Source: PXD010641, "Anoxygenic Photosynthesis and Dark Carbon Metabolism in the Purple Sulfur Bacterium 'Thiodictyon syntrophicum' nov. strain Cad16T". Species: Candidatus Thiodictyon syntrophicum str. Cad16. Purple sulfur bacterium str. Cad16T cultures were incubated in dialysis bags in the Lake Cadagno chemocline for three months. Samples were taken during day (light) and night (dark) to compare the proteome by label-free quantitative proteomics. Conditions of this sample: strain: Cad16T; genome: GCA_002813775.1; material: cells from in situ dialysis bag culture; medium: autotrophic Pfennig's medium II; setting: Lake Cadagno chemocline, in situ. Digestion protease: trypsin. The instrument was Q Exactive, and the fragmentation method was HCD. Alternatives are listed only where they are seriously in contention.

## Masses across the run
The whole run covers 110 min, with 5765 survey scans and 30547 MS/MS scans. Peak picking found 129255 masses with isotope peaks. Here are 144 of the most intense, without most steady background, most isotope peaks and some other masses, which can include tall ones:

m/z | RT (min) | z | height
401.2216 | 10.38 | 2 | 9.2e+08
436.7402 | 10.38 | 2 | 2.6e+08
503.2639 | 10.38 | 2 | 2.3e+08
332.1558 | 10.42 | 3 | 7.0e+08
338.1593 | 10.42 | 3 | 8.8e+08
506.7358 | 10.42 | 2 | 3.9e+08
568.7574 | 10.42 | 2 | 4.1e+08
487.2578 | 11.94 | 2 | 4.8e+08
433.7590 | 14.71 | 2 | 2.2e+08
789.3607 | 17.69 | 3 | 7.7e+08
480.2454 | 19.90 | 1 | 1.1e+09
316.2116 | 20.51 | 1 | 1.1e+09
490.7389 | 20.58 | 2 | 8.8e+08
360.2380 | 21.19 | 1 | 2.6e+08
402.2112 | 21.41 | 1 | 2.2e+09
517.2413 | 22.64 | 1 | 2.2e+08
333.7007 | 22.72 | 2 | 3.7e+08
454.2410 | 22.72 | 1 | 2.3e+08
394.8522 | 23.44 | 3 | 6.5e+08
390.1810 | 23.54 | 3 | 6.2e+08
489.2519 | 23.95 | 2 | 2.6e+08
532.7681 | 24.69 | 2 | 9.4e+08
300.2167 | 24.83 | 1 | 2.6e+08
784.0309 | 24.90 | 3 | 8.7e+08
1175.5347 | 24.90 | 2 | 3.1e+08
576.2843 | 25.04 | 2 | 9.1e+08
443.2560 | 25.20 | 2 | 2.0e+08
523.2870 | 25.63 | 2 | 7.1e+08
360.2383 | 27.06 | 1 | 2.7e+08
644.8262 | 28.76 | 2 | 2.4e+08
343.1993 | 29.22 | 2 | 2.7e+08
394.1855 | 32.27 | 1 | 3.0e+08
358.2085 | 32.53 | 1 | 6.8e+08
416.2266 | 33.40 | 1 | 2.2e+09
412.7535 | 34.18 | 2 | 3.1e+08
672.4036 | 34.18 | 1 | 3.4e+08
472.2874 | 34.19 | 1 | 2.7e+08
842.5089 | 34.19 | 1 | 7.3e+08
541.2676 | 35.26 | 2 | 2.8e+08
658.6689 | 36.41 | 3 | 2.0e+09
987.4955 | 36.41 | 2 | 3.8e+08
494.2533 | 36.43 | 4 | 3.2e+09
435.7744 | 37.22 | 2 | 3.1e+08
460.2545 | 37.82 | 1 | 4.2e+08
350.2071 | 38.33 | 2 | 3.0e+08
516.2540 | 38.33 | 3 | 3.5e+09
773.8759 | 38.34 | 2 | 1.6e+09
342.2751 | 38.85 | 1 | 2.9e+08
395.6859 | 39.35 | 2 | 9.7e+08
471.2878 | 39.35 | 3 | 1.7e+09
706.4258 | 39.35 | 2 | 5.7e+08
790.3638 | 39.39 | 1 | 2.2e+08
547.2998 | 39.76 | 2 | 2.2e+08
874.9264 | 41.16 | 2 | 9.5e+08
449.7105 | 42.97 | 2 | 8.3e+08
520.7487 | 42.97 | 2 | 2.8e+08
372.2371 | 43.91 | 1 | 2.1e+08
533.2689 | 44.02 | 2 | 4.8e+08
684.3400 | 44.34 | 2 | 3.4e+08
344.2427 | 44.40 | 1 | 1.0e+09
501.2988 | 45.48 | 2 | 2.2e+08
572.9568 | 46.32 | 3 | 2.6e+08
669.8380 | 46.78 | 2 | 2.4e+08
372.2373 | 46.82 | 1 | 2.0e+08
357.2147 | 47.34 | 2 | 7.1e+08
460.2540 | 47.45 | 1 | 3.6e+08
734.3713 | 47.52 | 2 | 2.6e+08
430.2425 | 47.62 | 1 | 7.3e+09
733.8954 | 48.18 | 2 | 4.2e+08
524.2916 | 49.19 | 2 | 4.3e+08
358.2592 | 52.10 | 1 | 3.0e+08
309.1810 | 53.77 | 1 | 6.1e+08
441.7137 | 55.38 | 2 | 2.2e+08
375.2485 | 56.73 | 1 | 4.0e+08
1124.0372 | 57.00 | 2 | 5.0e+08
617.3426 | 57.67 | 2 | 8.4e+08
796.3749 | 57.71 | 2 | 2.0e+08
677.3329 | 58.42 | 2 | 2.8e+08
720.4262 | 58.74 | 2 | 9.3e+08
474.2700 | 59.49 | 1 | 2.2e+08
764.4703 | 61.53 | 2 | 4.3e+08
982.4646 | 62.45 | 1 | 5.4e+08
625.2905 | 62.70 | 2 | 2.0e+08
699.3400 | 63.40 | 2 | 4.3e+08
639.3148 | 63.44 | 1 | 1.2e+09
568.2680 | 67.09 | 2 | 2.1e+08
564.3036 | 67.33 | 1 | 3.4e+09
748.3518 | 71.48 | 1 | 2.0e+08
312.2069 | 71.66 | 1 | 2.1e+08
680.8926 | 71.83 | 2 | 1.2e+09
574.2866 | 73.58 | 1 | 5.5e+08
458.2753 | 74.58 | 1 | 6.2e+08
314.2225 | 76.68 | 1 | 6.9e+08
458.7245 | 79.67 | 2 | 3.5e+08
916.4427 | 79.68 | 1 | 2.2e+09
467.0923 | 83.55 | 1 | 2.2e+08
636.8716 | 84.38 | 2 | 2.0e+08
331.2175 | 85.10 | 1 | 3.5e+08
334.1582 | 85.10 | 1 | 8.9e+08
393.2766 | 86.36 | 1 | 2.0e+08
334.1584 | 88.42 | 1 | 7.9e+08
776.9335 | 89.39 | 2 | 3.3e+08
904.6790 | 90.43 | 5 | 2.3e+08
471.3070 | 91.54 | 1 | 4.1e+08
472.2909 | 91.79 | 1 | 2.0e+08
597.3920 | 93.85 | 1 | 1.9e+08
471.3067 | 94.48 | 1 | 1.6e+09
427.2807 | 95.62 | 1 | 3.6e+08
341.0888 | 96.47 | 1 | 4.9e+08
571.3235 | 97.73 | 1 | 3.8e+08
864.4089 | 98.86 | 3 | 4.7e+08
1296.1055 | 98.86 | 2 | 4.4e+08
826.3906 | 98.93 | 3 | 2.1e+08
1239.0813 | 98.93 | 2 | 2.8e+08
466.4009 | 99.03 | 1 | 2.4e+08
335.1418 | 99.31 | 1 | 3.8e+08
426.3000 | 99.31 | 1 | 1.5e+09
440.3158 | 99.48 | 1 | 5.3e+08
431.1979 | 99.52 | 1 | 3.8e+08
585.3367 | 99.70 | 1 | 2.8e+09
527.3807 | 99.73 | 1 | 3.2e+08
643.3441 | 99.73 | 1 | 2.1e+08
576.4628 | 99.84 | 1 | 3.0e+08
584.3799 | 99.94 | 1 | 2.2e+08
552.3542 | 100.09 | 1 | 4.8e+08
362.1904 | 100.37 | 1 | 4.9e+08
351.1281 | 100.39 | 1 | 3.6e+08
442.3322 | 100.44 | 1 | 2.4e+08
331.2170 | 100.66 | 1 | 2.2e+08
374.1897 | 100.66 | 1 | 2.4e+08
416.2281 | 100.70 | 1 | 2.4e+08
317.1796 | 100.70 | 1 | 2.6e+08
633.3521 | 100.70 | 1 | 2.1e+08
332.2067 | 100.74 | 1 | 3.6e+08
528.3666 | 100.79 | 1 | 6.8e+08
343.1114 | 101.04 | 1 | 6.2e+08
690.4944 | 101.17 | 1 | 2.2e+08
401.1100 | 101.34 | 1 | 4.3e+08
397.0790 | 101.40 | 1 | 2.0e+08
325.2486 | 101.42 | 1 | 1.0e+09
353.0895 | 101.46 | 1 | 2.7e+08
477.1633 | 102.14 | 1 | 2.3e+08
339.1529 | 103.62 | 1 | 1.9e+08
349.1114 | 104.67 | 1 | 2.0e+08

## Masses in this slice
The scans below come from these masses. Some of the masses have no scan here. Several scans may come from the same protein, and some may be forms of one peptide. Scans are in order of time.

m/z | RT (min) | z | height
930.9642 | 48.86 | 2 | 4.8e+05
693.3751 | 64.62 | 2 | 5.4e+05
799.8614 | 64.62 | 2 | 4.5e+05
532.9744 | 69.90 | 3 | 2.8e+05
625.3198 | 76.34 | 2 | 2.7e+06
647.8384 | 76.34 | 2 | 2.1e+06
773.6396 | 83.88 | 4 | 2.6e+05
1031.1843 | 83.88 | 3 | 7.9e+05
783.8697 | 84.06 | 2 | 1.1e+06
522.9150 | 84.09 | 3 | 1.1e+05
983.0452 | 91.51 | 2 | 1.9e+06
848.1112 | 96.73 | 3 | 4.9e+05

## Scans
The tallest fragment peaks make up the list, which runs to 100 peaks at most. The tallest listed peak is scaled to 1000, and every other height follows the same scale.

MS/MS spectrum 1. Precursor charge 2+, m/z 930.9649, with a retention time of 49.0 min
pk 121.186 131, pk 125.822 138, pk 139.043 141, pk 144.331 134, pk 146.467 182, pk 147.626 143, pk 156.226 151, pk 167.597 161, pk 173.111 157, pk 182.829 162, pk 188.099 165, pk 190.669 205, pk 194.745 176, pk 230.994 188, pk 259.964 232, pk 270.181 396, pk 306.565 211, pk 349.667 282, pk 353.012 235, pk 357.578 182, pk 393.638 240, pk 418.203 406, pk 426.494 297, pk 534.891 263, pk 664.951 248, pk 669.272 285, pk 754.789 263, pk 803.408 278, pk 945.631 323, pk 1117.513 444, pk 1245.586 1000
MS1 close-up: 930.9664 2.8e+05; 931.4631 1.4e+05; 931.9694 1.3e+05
Matched peaks: 418.20: y4, 803.41: y9, 1117.51: y12, 1245.59: y14, 270.18: b3
Proposed peptides:
1) VAVFAQGANAEAATAAGADR - strong, 90%

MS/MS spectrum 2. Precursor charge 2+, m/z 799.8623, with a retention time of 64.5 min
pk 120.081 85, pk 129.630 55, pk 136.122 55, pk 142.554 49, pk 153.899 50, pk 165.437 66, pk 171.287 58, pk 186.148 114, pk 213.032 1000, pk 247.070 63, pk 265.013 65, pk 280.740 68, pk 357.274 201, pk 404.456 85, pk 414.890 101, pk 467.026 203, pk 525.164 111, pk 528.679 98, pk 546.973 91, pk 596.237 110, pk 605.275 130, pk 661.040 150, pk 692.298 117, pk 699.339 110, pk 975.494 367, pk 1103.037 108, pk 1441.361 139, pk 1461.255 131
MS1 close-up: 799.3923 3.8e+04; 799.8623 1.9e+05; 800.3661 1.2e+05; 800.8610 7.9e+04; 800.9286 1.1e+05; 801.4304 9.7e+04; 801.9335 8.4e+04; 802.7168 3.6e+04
Matched peaks: 605.28: y5, 692.30: y6, 975.49: y9, 525.16: b4, 699.34: y7-CH4SO, 120.08: Imm-F
Proposed peptides:
1) M(ox)DFDVVIASPDAM(ox)R - strong, 90%

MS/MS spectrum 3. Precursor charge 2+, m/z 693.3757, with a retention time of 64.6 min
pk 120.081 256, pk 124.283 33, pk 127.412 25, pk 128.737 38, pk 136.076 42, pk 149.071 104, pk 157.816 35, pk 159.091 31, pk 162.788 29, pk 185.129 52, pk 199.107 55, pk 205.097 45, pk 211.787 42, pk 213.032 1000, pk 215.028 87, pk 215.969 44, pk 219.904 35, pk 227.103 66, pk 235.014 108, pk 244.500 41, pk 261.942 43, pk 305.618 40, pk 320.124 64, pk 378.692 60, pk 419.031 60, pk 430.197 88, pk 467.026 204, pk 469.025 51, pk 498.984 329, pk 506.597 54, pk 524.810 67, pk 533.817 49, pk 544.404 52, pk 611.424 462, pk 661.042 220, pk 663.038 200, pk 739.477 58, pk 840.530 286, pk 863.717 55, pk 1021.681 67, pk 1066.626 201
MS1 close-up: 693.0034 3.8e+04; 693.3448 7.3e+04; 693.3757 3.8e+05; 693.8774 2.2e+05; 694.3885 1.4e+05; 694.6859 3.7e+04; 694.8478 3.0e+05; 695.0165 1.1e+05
Matched peaks: 611.42: y5, 739.48: y6, 840.53: y7, 1066.63: y9, 533.82: y9^2, 205.10: b2, 320.12: b3, 524.81: y9-H2O^2, 120.08: Imm-F
Proposed peptides:
1) FGDPETQPILLR - strong, 90%

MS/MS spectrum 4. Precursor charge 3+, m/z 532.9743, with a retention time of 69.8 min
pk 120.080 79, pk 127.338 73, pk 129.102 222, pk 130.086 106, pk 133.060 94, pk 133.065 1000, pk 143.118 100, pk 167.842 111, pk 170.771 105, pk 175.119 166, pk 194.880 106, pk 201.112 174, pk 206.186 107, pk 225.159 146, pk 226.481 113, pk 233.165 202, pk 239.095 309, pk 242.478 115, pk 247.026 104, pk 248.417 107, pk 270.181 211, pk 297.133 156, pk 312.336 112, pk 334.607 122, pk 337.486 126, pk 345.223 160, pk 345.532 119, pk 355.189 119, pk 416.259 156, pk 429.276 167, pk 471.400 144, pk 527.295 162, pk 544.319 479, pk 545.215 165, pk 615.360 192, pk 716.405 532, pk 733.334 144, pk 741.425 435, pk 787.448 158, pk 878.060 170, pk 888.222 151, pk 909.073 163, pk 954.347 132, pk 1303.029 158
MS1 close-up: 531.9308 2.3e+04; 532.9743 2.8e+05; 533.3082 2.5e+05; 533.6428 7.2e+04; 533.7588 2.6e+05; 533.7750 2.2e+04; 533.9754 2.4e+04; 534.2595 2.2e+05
Matched peaks: 175.12: y1, 345.22: y3, 416.26: y4, 544.32: y5, 615.36: y6, 716.41: y7, 787.45: y8, 270.18: b3, 129.10: a2, 527.30: p-NH3^3
Proposed peptides:
1) GVILAQDLATAQAAVR - very strong, 99%

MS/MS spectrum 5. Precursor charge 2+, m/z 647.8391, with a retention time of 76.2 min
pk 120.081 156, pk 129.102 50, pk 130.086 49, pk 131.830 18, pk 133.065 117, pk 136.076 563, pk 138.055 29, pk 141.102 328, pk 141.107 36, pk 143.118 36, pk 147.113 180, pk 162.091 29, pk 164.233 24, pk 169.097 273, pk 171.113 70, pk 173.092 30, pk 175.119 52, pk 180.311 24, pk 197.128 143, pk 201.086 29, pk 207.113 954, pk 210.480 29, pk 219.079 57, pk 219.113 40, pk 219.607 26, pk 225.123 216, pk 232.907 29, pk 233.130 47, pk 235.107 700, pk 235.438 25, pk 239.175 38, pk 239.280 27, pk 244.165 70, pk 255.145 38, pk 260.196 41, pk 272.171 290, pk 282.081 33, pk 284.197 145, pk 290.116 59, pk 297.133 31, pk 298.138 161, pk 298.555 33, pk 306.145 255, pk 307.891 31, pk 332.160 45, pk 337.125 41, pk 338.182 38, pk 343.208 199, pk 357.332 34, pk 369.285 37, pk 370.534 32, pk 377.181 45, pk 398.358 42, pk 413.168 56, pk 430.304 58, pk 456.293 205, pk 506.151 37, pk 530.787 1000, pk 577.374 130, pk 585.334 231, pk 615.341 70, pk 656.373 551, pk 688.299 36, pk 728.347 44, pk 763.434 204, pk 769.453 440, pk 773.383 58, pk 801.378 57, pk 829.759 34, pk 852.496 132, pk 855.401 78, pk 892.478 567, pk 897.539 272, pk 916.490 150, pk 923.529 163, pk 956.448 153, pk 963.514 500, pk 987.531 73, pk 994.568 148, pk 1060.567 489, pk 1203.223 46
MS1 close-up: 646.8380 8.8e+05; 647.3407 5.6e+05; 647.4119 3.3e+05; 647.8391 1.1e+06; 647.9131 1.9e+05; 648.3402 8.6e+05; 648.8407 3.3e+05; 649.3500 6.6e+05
Matched peaks: 147.11: y1, 260.20: y2, 430.30: y4, 577.37: y5, 763.43: y7, 892.48: y8, 963.51: y9, 1060.57: y10, 530.79: y10^2, 235.11: b2, 332.16: b3, 129.10: y1-H2O, 130.09: y1-NH3, 207.11: a2, 141.10: int. PA-CO, 143.12: int. GL-CO, 169.10: int. PA, 171.11: int. GL, 173.09: int. AE-CO, 201.09: int. AE, 219.11: int. AF, 284.20: int. GLL, 298.14: int. PAE, 413.17: int. PAED, 120.08: Imm-F, 136.08: Imm-Y
Proposed peptides:
1) AYPAEDAFGLLK - very strong, 99%

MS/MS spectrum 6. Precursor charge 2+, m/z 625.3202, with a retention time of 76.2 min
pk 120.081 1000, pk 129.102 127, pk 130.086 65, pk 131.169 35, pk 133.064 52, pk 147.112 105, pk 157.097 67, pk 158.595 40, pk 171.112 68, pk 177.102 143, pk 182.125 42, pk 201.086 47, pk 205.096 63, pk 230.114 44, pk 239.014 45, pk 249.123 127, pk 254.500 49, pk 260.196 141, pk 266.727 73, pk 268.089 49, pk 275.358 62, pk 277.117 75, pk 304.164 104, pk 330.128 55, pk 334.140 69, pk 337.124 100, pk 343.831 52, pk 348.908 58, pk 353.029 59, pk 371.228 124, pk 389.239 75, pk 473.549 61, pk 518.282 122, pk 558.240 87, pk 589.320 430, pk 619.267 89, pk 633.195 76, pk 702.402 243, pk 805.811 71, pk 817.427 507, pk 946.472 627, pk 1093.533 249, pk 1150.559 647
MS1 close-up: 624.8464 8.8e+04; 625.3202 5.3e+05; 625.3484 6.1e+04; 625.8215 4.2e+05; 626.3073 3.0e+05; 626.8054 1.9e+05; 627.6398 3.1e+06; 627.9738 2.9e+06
Matched peaks: 147.11: y1, 260.20: y2, 389.24: y3, 518.28: y4, 589.32: y5, 702.40: y6, 817.43: y7, 946.47: y8, 1093.53: y9, 1150.56: y10, 157.10: b2, 304.16: b3, 130.09: y1-NH3, 371.23: y3-H2O, 129.10: a2, 177.10: int. GF-CO, 201.09: int. AE, 205.10: int. GF, 249.12: int. FE-CO, 277.12: int. FE, 330.13: int. AEE, 334.14: int. GFE, 120.08: Imm-F
Proposed peptides:
1) VGFEDLAEEIK - very strong, 99%

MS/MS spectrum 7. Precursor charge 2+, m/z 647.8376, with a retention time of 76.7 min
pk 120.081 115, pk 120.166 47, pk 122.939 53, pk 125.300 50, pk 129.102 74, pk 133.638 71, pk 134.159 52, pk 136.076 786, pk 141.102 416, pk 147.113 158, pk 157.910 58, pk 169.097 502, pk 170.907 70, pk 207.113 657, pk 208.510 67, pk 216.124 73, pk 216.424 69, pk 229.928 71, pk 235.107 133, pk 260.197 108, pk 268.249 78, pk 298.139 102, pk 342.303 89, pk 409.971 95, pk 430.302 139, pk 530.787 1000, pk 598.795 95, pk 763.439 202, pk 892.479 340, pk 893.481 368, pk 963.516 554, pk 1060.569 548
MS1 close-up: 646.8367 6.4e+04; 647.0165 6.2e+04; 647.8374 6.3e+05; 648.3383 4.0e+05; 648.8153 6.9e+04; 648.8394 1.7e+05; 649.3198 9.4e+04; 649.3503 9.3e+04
The same precursor as scan 5. Shared peaks include that scan's y1, y2, y4, y7, y8, y9, y10 and y10^2.
Matched peaks: 147.11: y1, 260.20: y2, 430.30: y4, 763.44: y7, 892.48: y8, 963.52: y9, 1060.57: y10, 530.79: y10^2, 235.11: b2, 129.10: y1-H2O, 207.11: a2, 141.10: int. PA-CO, 169.10: int. PA, 298.14: int. PAE, 120.08: Imm-F, 136.08: Imm-Y, 893.48: y8 13C
Proposed peptides:
1) AYPAEDAFGLLK - very strong, 99%

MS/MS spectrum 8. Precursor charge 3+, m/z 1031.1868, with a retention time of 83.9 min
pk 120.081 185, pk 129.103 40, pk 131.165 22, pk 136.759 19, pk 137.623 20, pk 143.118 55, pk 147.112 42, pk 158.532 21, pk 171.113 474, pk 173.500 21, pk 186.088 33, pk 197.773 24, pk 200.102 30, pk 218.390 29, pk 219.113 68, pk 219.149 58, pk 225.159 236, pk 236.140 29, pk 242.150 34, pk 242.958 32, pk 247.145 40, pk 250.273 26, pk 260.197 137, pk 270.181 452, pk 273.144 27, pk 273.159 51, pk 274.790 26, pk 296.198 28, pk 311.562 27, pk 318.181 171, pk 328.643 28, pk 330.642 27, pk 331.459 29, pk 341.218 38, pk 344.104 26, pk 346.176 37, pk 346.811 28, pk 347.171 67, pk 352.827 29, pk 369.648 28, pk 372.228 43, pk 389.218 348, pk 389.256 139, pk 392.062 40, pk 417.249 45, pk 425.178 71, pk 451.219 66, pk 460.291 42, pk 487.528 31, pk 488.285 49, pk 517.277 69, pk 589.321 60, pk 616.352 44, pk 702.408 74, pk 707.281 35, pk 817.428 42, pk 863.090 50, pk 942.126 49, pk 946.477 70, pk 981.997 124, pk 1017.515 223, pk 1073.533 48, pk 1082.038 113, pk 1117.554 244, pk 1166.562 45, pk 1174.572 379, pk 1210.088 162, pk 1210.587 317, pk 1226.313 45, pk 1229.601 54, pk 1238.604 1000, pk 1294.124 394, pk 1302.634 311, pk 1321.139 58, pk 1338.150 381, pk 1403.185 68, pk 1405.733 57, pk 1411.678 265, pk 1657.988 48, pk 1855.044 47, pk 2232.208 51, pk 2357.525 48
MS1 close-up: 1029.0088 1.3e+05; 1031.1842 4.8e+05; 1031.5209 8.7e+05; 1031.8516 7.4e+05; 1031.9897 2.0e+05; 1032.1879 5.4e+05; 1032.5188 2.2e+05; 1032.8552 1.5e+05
Against scan 6, the neutral mass is about 1841.91 Da heavier. Recurring here: scan 6's y1, y2, y5, y6, y7 and y8.
Matched peaks: 147.11: y1, 260.20: y2, 589.32: y5, 702.41: y6, 817.43: y7, 946.48: y8, 1405.73: y12, 982.00: y19^2, 1017.52: y20^2, 1082.04: y21^2, 1117.55: y22^2, 1174.57: y23^2, 1210.09: y24^2, 1238.60: y25^2, 1302.63: y26^2, 1338.15: y27^2, 1411.68: y28^2, 171.11: b2, 270.18: b3, 417.25: b4, 488.29: b5, 616.35: b6, 1073.53: b23^2, 129.10: y1-H2O, 1229.60: y25-H2O^2, 1294.12: y26-NH3^2, 1403.19: y28-NH3^2, 143.12: a2, 389.26: a4, 460.29: a5, 186.09: int. QG, 200.10: int. AQ, 219.11: int. FA, 219.15: int. VF-CO, 247.15: int. VF, 318.18: int. AVF, 347.17: int. FAQ, 389.22: int. AVFA, 120.08: Imm-F, 1210.59: y24^2 13C
Proposed peptides:
1) VAVFAQGANAEAATAAGADRVGFEDLAEEIK - very strong, 99%

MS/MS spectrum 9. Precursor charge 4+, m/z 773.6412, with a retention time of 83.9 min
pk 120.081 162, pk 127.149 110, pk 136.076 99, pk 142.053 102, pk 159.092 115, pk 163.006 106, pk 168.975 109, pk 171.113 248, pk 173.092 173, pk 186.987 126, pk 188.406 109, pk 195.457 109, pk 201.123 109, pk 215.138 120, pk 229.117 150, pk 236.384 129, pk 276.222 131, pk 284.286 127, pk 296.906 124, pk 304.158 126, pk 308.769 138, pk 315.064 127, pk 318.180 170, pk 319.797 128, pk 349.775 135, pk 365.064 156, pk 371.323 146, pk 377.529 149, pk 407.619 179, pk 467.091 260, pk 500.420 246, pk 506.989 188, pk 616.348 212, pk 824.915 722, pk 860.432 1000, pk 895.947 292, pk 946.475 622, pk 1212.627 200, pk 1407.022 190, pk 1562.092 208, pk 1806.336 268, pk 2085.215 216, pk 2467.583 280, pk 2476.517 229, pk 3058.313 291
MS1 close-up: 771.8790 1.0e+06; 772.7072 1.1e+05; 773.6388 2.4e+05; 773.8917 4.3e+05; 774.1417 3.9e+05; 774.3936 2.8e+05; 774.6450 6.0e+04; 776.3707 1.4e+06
The same neutral mass as scan 8, in a different charge state and at about the same time. Shared peaks include that scan's b2, b6 and y8.
Matched peaks: 946.48: y8, 824.92: y15^2, 860.43: y16^2, 895.95: y17^2, 171.11: b2, 616.35: b6, 318.18: int. AVF, 120.08: Imm-F
Proposed peptides:
1) VAVFAQGANAEAATAAGADRVGFEDLAEEIK - weak, 60%
2) another sequence or form - weak, 40%

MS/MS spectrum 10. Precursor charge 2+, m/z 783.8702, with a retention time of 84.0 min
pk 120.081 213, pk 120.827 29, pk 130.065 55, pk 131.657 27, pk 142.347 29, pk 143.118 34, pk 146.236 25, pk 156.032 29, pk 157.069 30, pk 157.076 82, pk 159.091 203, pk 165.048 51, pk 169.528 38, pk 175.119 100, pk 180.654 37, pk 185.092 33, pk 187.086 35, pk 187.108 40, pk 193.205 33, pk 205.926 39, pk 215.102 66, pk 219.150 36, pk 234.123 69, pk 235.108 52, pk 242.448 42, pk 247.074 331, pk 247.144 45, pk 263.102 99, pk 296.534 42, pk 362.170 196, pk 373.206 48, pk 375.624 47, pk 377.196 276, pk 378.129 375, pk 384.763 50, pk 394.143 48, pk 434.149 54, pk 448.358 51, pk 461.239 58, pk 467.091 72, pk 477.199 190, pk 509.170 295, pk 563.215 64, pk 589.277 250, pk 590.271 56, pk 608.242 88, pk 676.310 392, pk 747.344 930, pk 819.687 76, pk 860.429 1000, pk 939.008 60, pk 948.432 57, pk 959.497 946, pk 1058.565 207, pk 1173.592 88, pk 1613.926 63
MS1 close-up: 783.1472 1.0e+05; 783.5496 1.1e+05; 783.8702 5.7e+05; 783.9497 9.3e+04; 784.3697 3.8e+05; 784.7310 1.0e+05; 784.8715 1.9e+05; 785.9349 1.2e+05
Matched peaks: 175.12: y1, 377.20: y3, 589.28: y5, 676.31: y6, 747.34: y7, 860.43: y8, 959.50: y9, 1058.57: y10, 1173.59: y11, 247.07: b2, 394.14: b3, 509.17: b4, 608.24: b5, 185.09: int. SP, 187.11: int. DV-CO, 215.10: int. DV, 235.11: int. DF-CO, 263.10: int. DF, 362.17: int. FDV, 378.13: int. DFD, 461.24: int. FDVV, 477.20: int. DFDV, 120.08: Imm-F
Proposed peptides:
1) MDFDVVIASPDAMR - very strong, 99%

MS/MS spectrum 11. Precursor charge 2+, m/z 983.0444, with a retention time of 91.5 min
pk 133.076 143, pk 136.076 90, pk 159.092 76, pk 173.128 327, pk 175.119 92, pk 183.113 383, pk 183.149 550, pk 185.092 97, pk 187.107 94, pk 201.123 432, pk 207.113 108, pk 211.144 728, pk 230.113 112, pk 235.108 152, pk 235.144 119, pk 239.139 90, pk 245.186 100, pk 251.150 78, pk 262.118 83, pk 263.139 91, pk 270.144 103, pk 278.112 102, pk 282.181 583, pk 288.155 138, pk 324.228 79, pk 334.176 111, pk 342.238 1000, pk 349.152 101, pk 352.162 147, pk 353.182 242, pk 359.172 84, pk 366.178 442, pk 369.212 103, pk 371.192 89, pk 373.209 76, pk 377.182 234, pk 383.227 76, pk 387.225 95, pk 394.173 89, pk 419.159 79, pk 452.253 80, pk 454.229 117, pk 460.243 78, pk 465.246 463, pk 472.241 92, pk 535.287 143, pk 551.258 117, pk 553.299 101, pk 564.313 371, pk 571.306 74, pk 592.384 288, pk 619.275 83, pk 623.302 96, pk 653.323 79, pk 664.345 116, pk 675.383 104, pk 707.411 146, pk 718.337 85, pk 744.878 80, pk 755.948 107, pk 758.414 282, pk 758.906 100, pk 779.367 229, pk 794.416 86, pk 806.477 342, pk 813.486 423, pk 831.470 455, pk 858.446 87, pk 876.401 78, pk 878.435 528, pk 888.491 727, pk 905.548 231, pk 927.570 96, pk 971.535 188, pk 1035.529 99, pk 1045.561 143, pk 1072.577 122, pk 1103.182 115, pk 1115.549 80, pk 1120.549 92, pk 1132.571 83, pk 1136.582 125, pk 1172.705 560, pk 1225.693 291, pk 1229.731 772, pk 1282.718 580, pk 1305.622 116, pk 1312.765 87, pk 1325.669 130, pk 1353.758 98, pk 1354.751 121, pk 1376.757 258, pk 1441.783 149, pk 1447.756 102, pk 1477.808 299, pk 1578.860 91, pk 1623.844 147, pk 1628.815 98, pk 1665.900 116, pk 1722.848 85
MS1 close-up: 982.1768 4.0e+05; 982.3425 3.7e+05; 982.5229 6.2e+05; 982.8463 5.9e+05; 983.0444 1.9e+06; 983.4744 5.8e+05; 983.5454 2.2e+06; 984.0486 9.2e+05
Matched peaks: 245.19: y2, 342.24: y3, 592.38: y5, 707.41: y6, 806.48: y7, 905.55: y8, 1172.71: y11, 1229.73: y12, 1376.76: y13, 1477.81: y14, 1578.86: y15, 1665.90: y16, 201.12: b2, 387.23: b4, 1623.84: b16, 324.23: y3-H2O, 1312.77: y13-CH4SO, 183.11: b2-H2O, 282.18: b3-H2O, 369.21: b4-H2O, 571.31: b6-H2O, 718.34: b7-H2O, 173.13: a2, 270.14: int. TVS-H2O, 288.16: int. TVS, 352.16: int. VDH, 366.18: int. DHL, 465.25: int. VDHL
Proposed peptides:
1) VTVSTTM(ox)GPGLVVDHLPLL - very strong, 99%

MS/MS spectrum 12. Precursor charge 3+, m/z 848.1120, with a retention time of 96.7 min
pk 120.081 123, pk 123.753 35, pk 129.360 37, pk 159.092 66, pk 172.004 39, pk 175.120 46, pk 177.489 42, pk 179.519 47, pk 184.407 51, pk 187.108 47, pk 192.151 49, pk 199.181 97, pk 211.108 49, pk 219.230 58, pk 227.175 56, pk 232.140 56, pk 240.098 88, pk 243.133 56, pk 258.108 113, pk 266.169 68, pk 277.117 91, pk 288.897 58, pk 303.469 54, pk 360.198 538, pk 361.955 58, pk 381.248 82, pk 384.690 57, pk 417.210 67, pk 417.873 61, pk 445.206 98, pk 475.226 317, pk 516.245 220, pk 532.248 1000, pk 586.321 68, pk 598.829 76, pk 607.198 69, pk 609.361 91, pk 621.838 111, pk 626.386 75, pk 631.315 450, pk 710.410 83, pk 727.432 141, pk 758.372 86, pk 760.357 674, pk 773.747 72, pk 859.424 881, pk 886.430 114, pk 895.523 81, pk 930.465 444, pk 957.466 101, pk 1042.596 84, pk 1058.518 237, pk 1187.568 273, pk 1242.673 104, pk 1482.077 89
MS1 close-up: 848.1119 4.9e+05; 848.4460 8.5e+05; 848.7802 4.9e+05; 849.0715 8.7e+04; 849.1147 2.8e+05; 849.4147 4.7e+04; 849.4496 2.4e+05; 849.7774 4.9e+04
Matched peaks: 175.12: y1, 232.14: y2, 360.20: y3, 475.23: y4, 532.25: y5, 631.32: y6, 760.36: y7, 859.42: y8, 930.47: y9, 1058.52: y10, 1187.57: y11, 227.18: b2, 626.39: b6, 727.43: b7, 895.52: b9, 1042.60: b10, 1242.67: b12, 381.25: b4-H2O, 609.36: b6-NH3, 710.41: b7-NH3, 199.18: a2, 240.10: int. EQ-H2O, 243.13: int. LE, 258.11: int. EQ, 277.12: int. FE, 417.21: int. TPAF, 445.21: int. PAFE, 516.25: int. PAFEA, 120.08: Imm-F
Proposed peptides:
1) LLTANLTPAFEALEQAVEVGDQGR - very strong, 99%

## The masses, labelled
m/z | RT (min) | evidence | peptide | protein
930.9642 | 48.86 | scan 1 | VAVFAQGANAEAATAAGADR | rplA
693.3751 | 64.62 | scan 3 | FGDPETQPILLR | purD
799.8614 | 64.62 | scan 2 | M(ox)DFDVVIASPDAM(ox)R | rplA
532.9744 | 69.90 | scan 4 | GVILAQDLATAQAAVR | purD
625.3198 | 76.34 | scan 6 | VGFEDLAEEIK | rplA
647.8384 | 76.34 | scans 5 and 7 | AYPAEDAFGLLK | rplA
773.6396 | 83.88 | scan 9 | VAVFAQGANAEAATAAGADRVGFEDLAEEIK (uncertain) | rplA, if the peptide is right
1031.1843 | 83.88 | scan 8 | VAVFAQGANAEAATAAGADRVGFEDLAEEIK | rplA
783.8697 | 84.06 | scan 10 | MDFDVVIASPDAMR | rplA
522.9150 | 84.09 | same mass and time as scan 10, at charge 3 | MDFDVVIASPDAMR | rplA
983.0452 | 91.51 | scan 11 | VTVSTTM(ox)GPGLVVDHLPLL | rplA
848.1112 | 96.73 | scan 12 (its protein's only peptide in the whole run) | LLTANLTPAFEALEQAVEVGDQGR | Cytochrome c domain-containing protein (A0A2K8U7Z0) (rests on one peptide)

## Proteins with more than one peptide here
- Scans 1, 2, 5, 6, 7, 8, 10 and 11: 6 peptides of Large ribosomal subunit protein uL1 (rplA, A0A2K8U4H4, Candidatus Thiodictyon). These scans cover residues 20-31, 75-105, 109-122 and 212-230 of its 230 residues. Scan 9 may belong here too.
- Scans 3 and 4: 2 peptides of Phosphoribosylamine--glycine ligase (purD, A0A2K8U2M3, Candidatus Thiodictyon). These scans cover residues 154-169 and 291-302 of its 427 residues.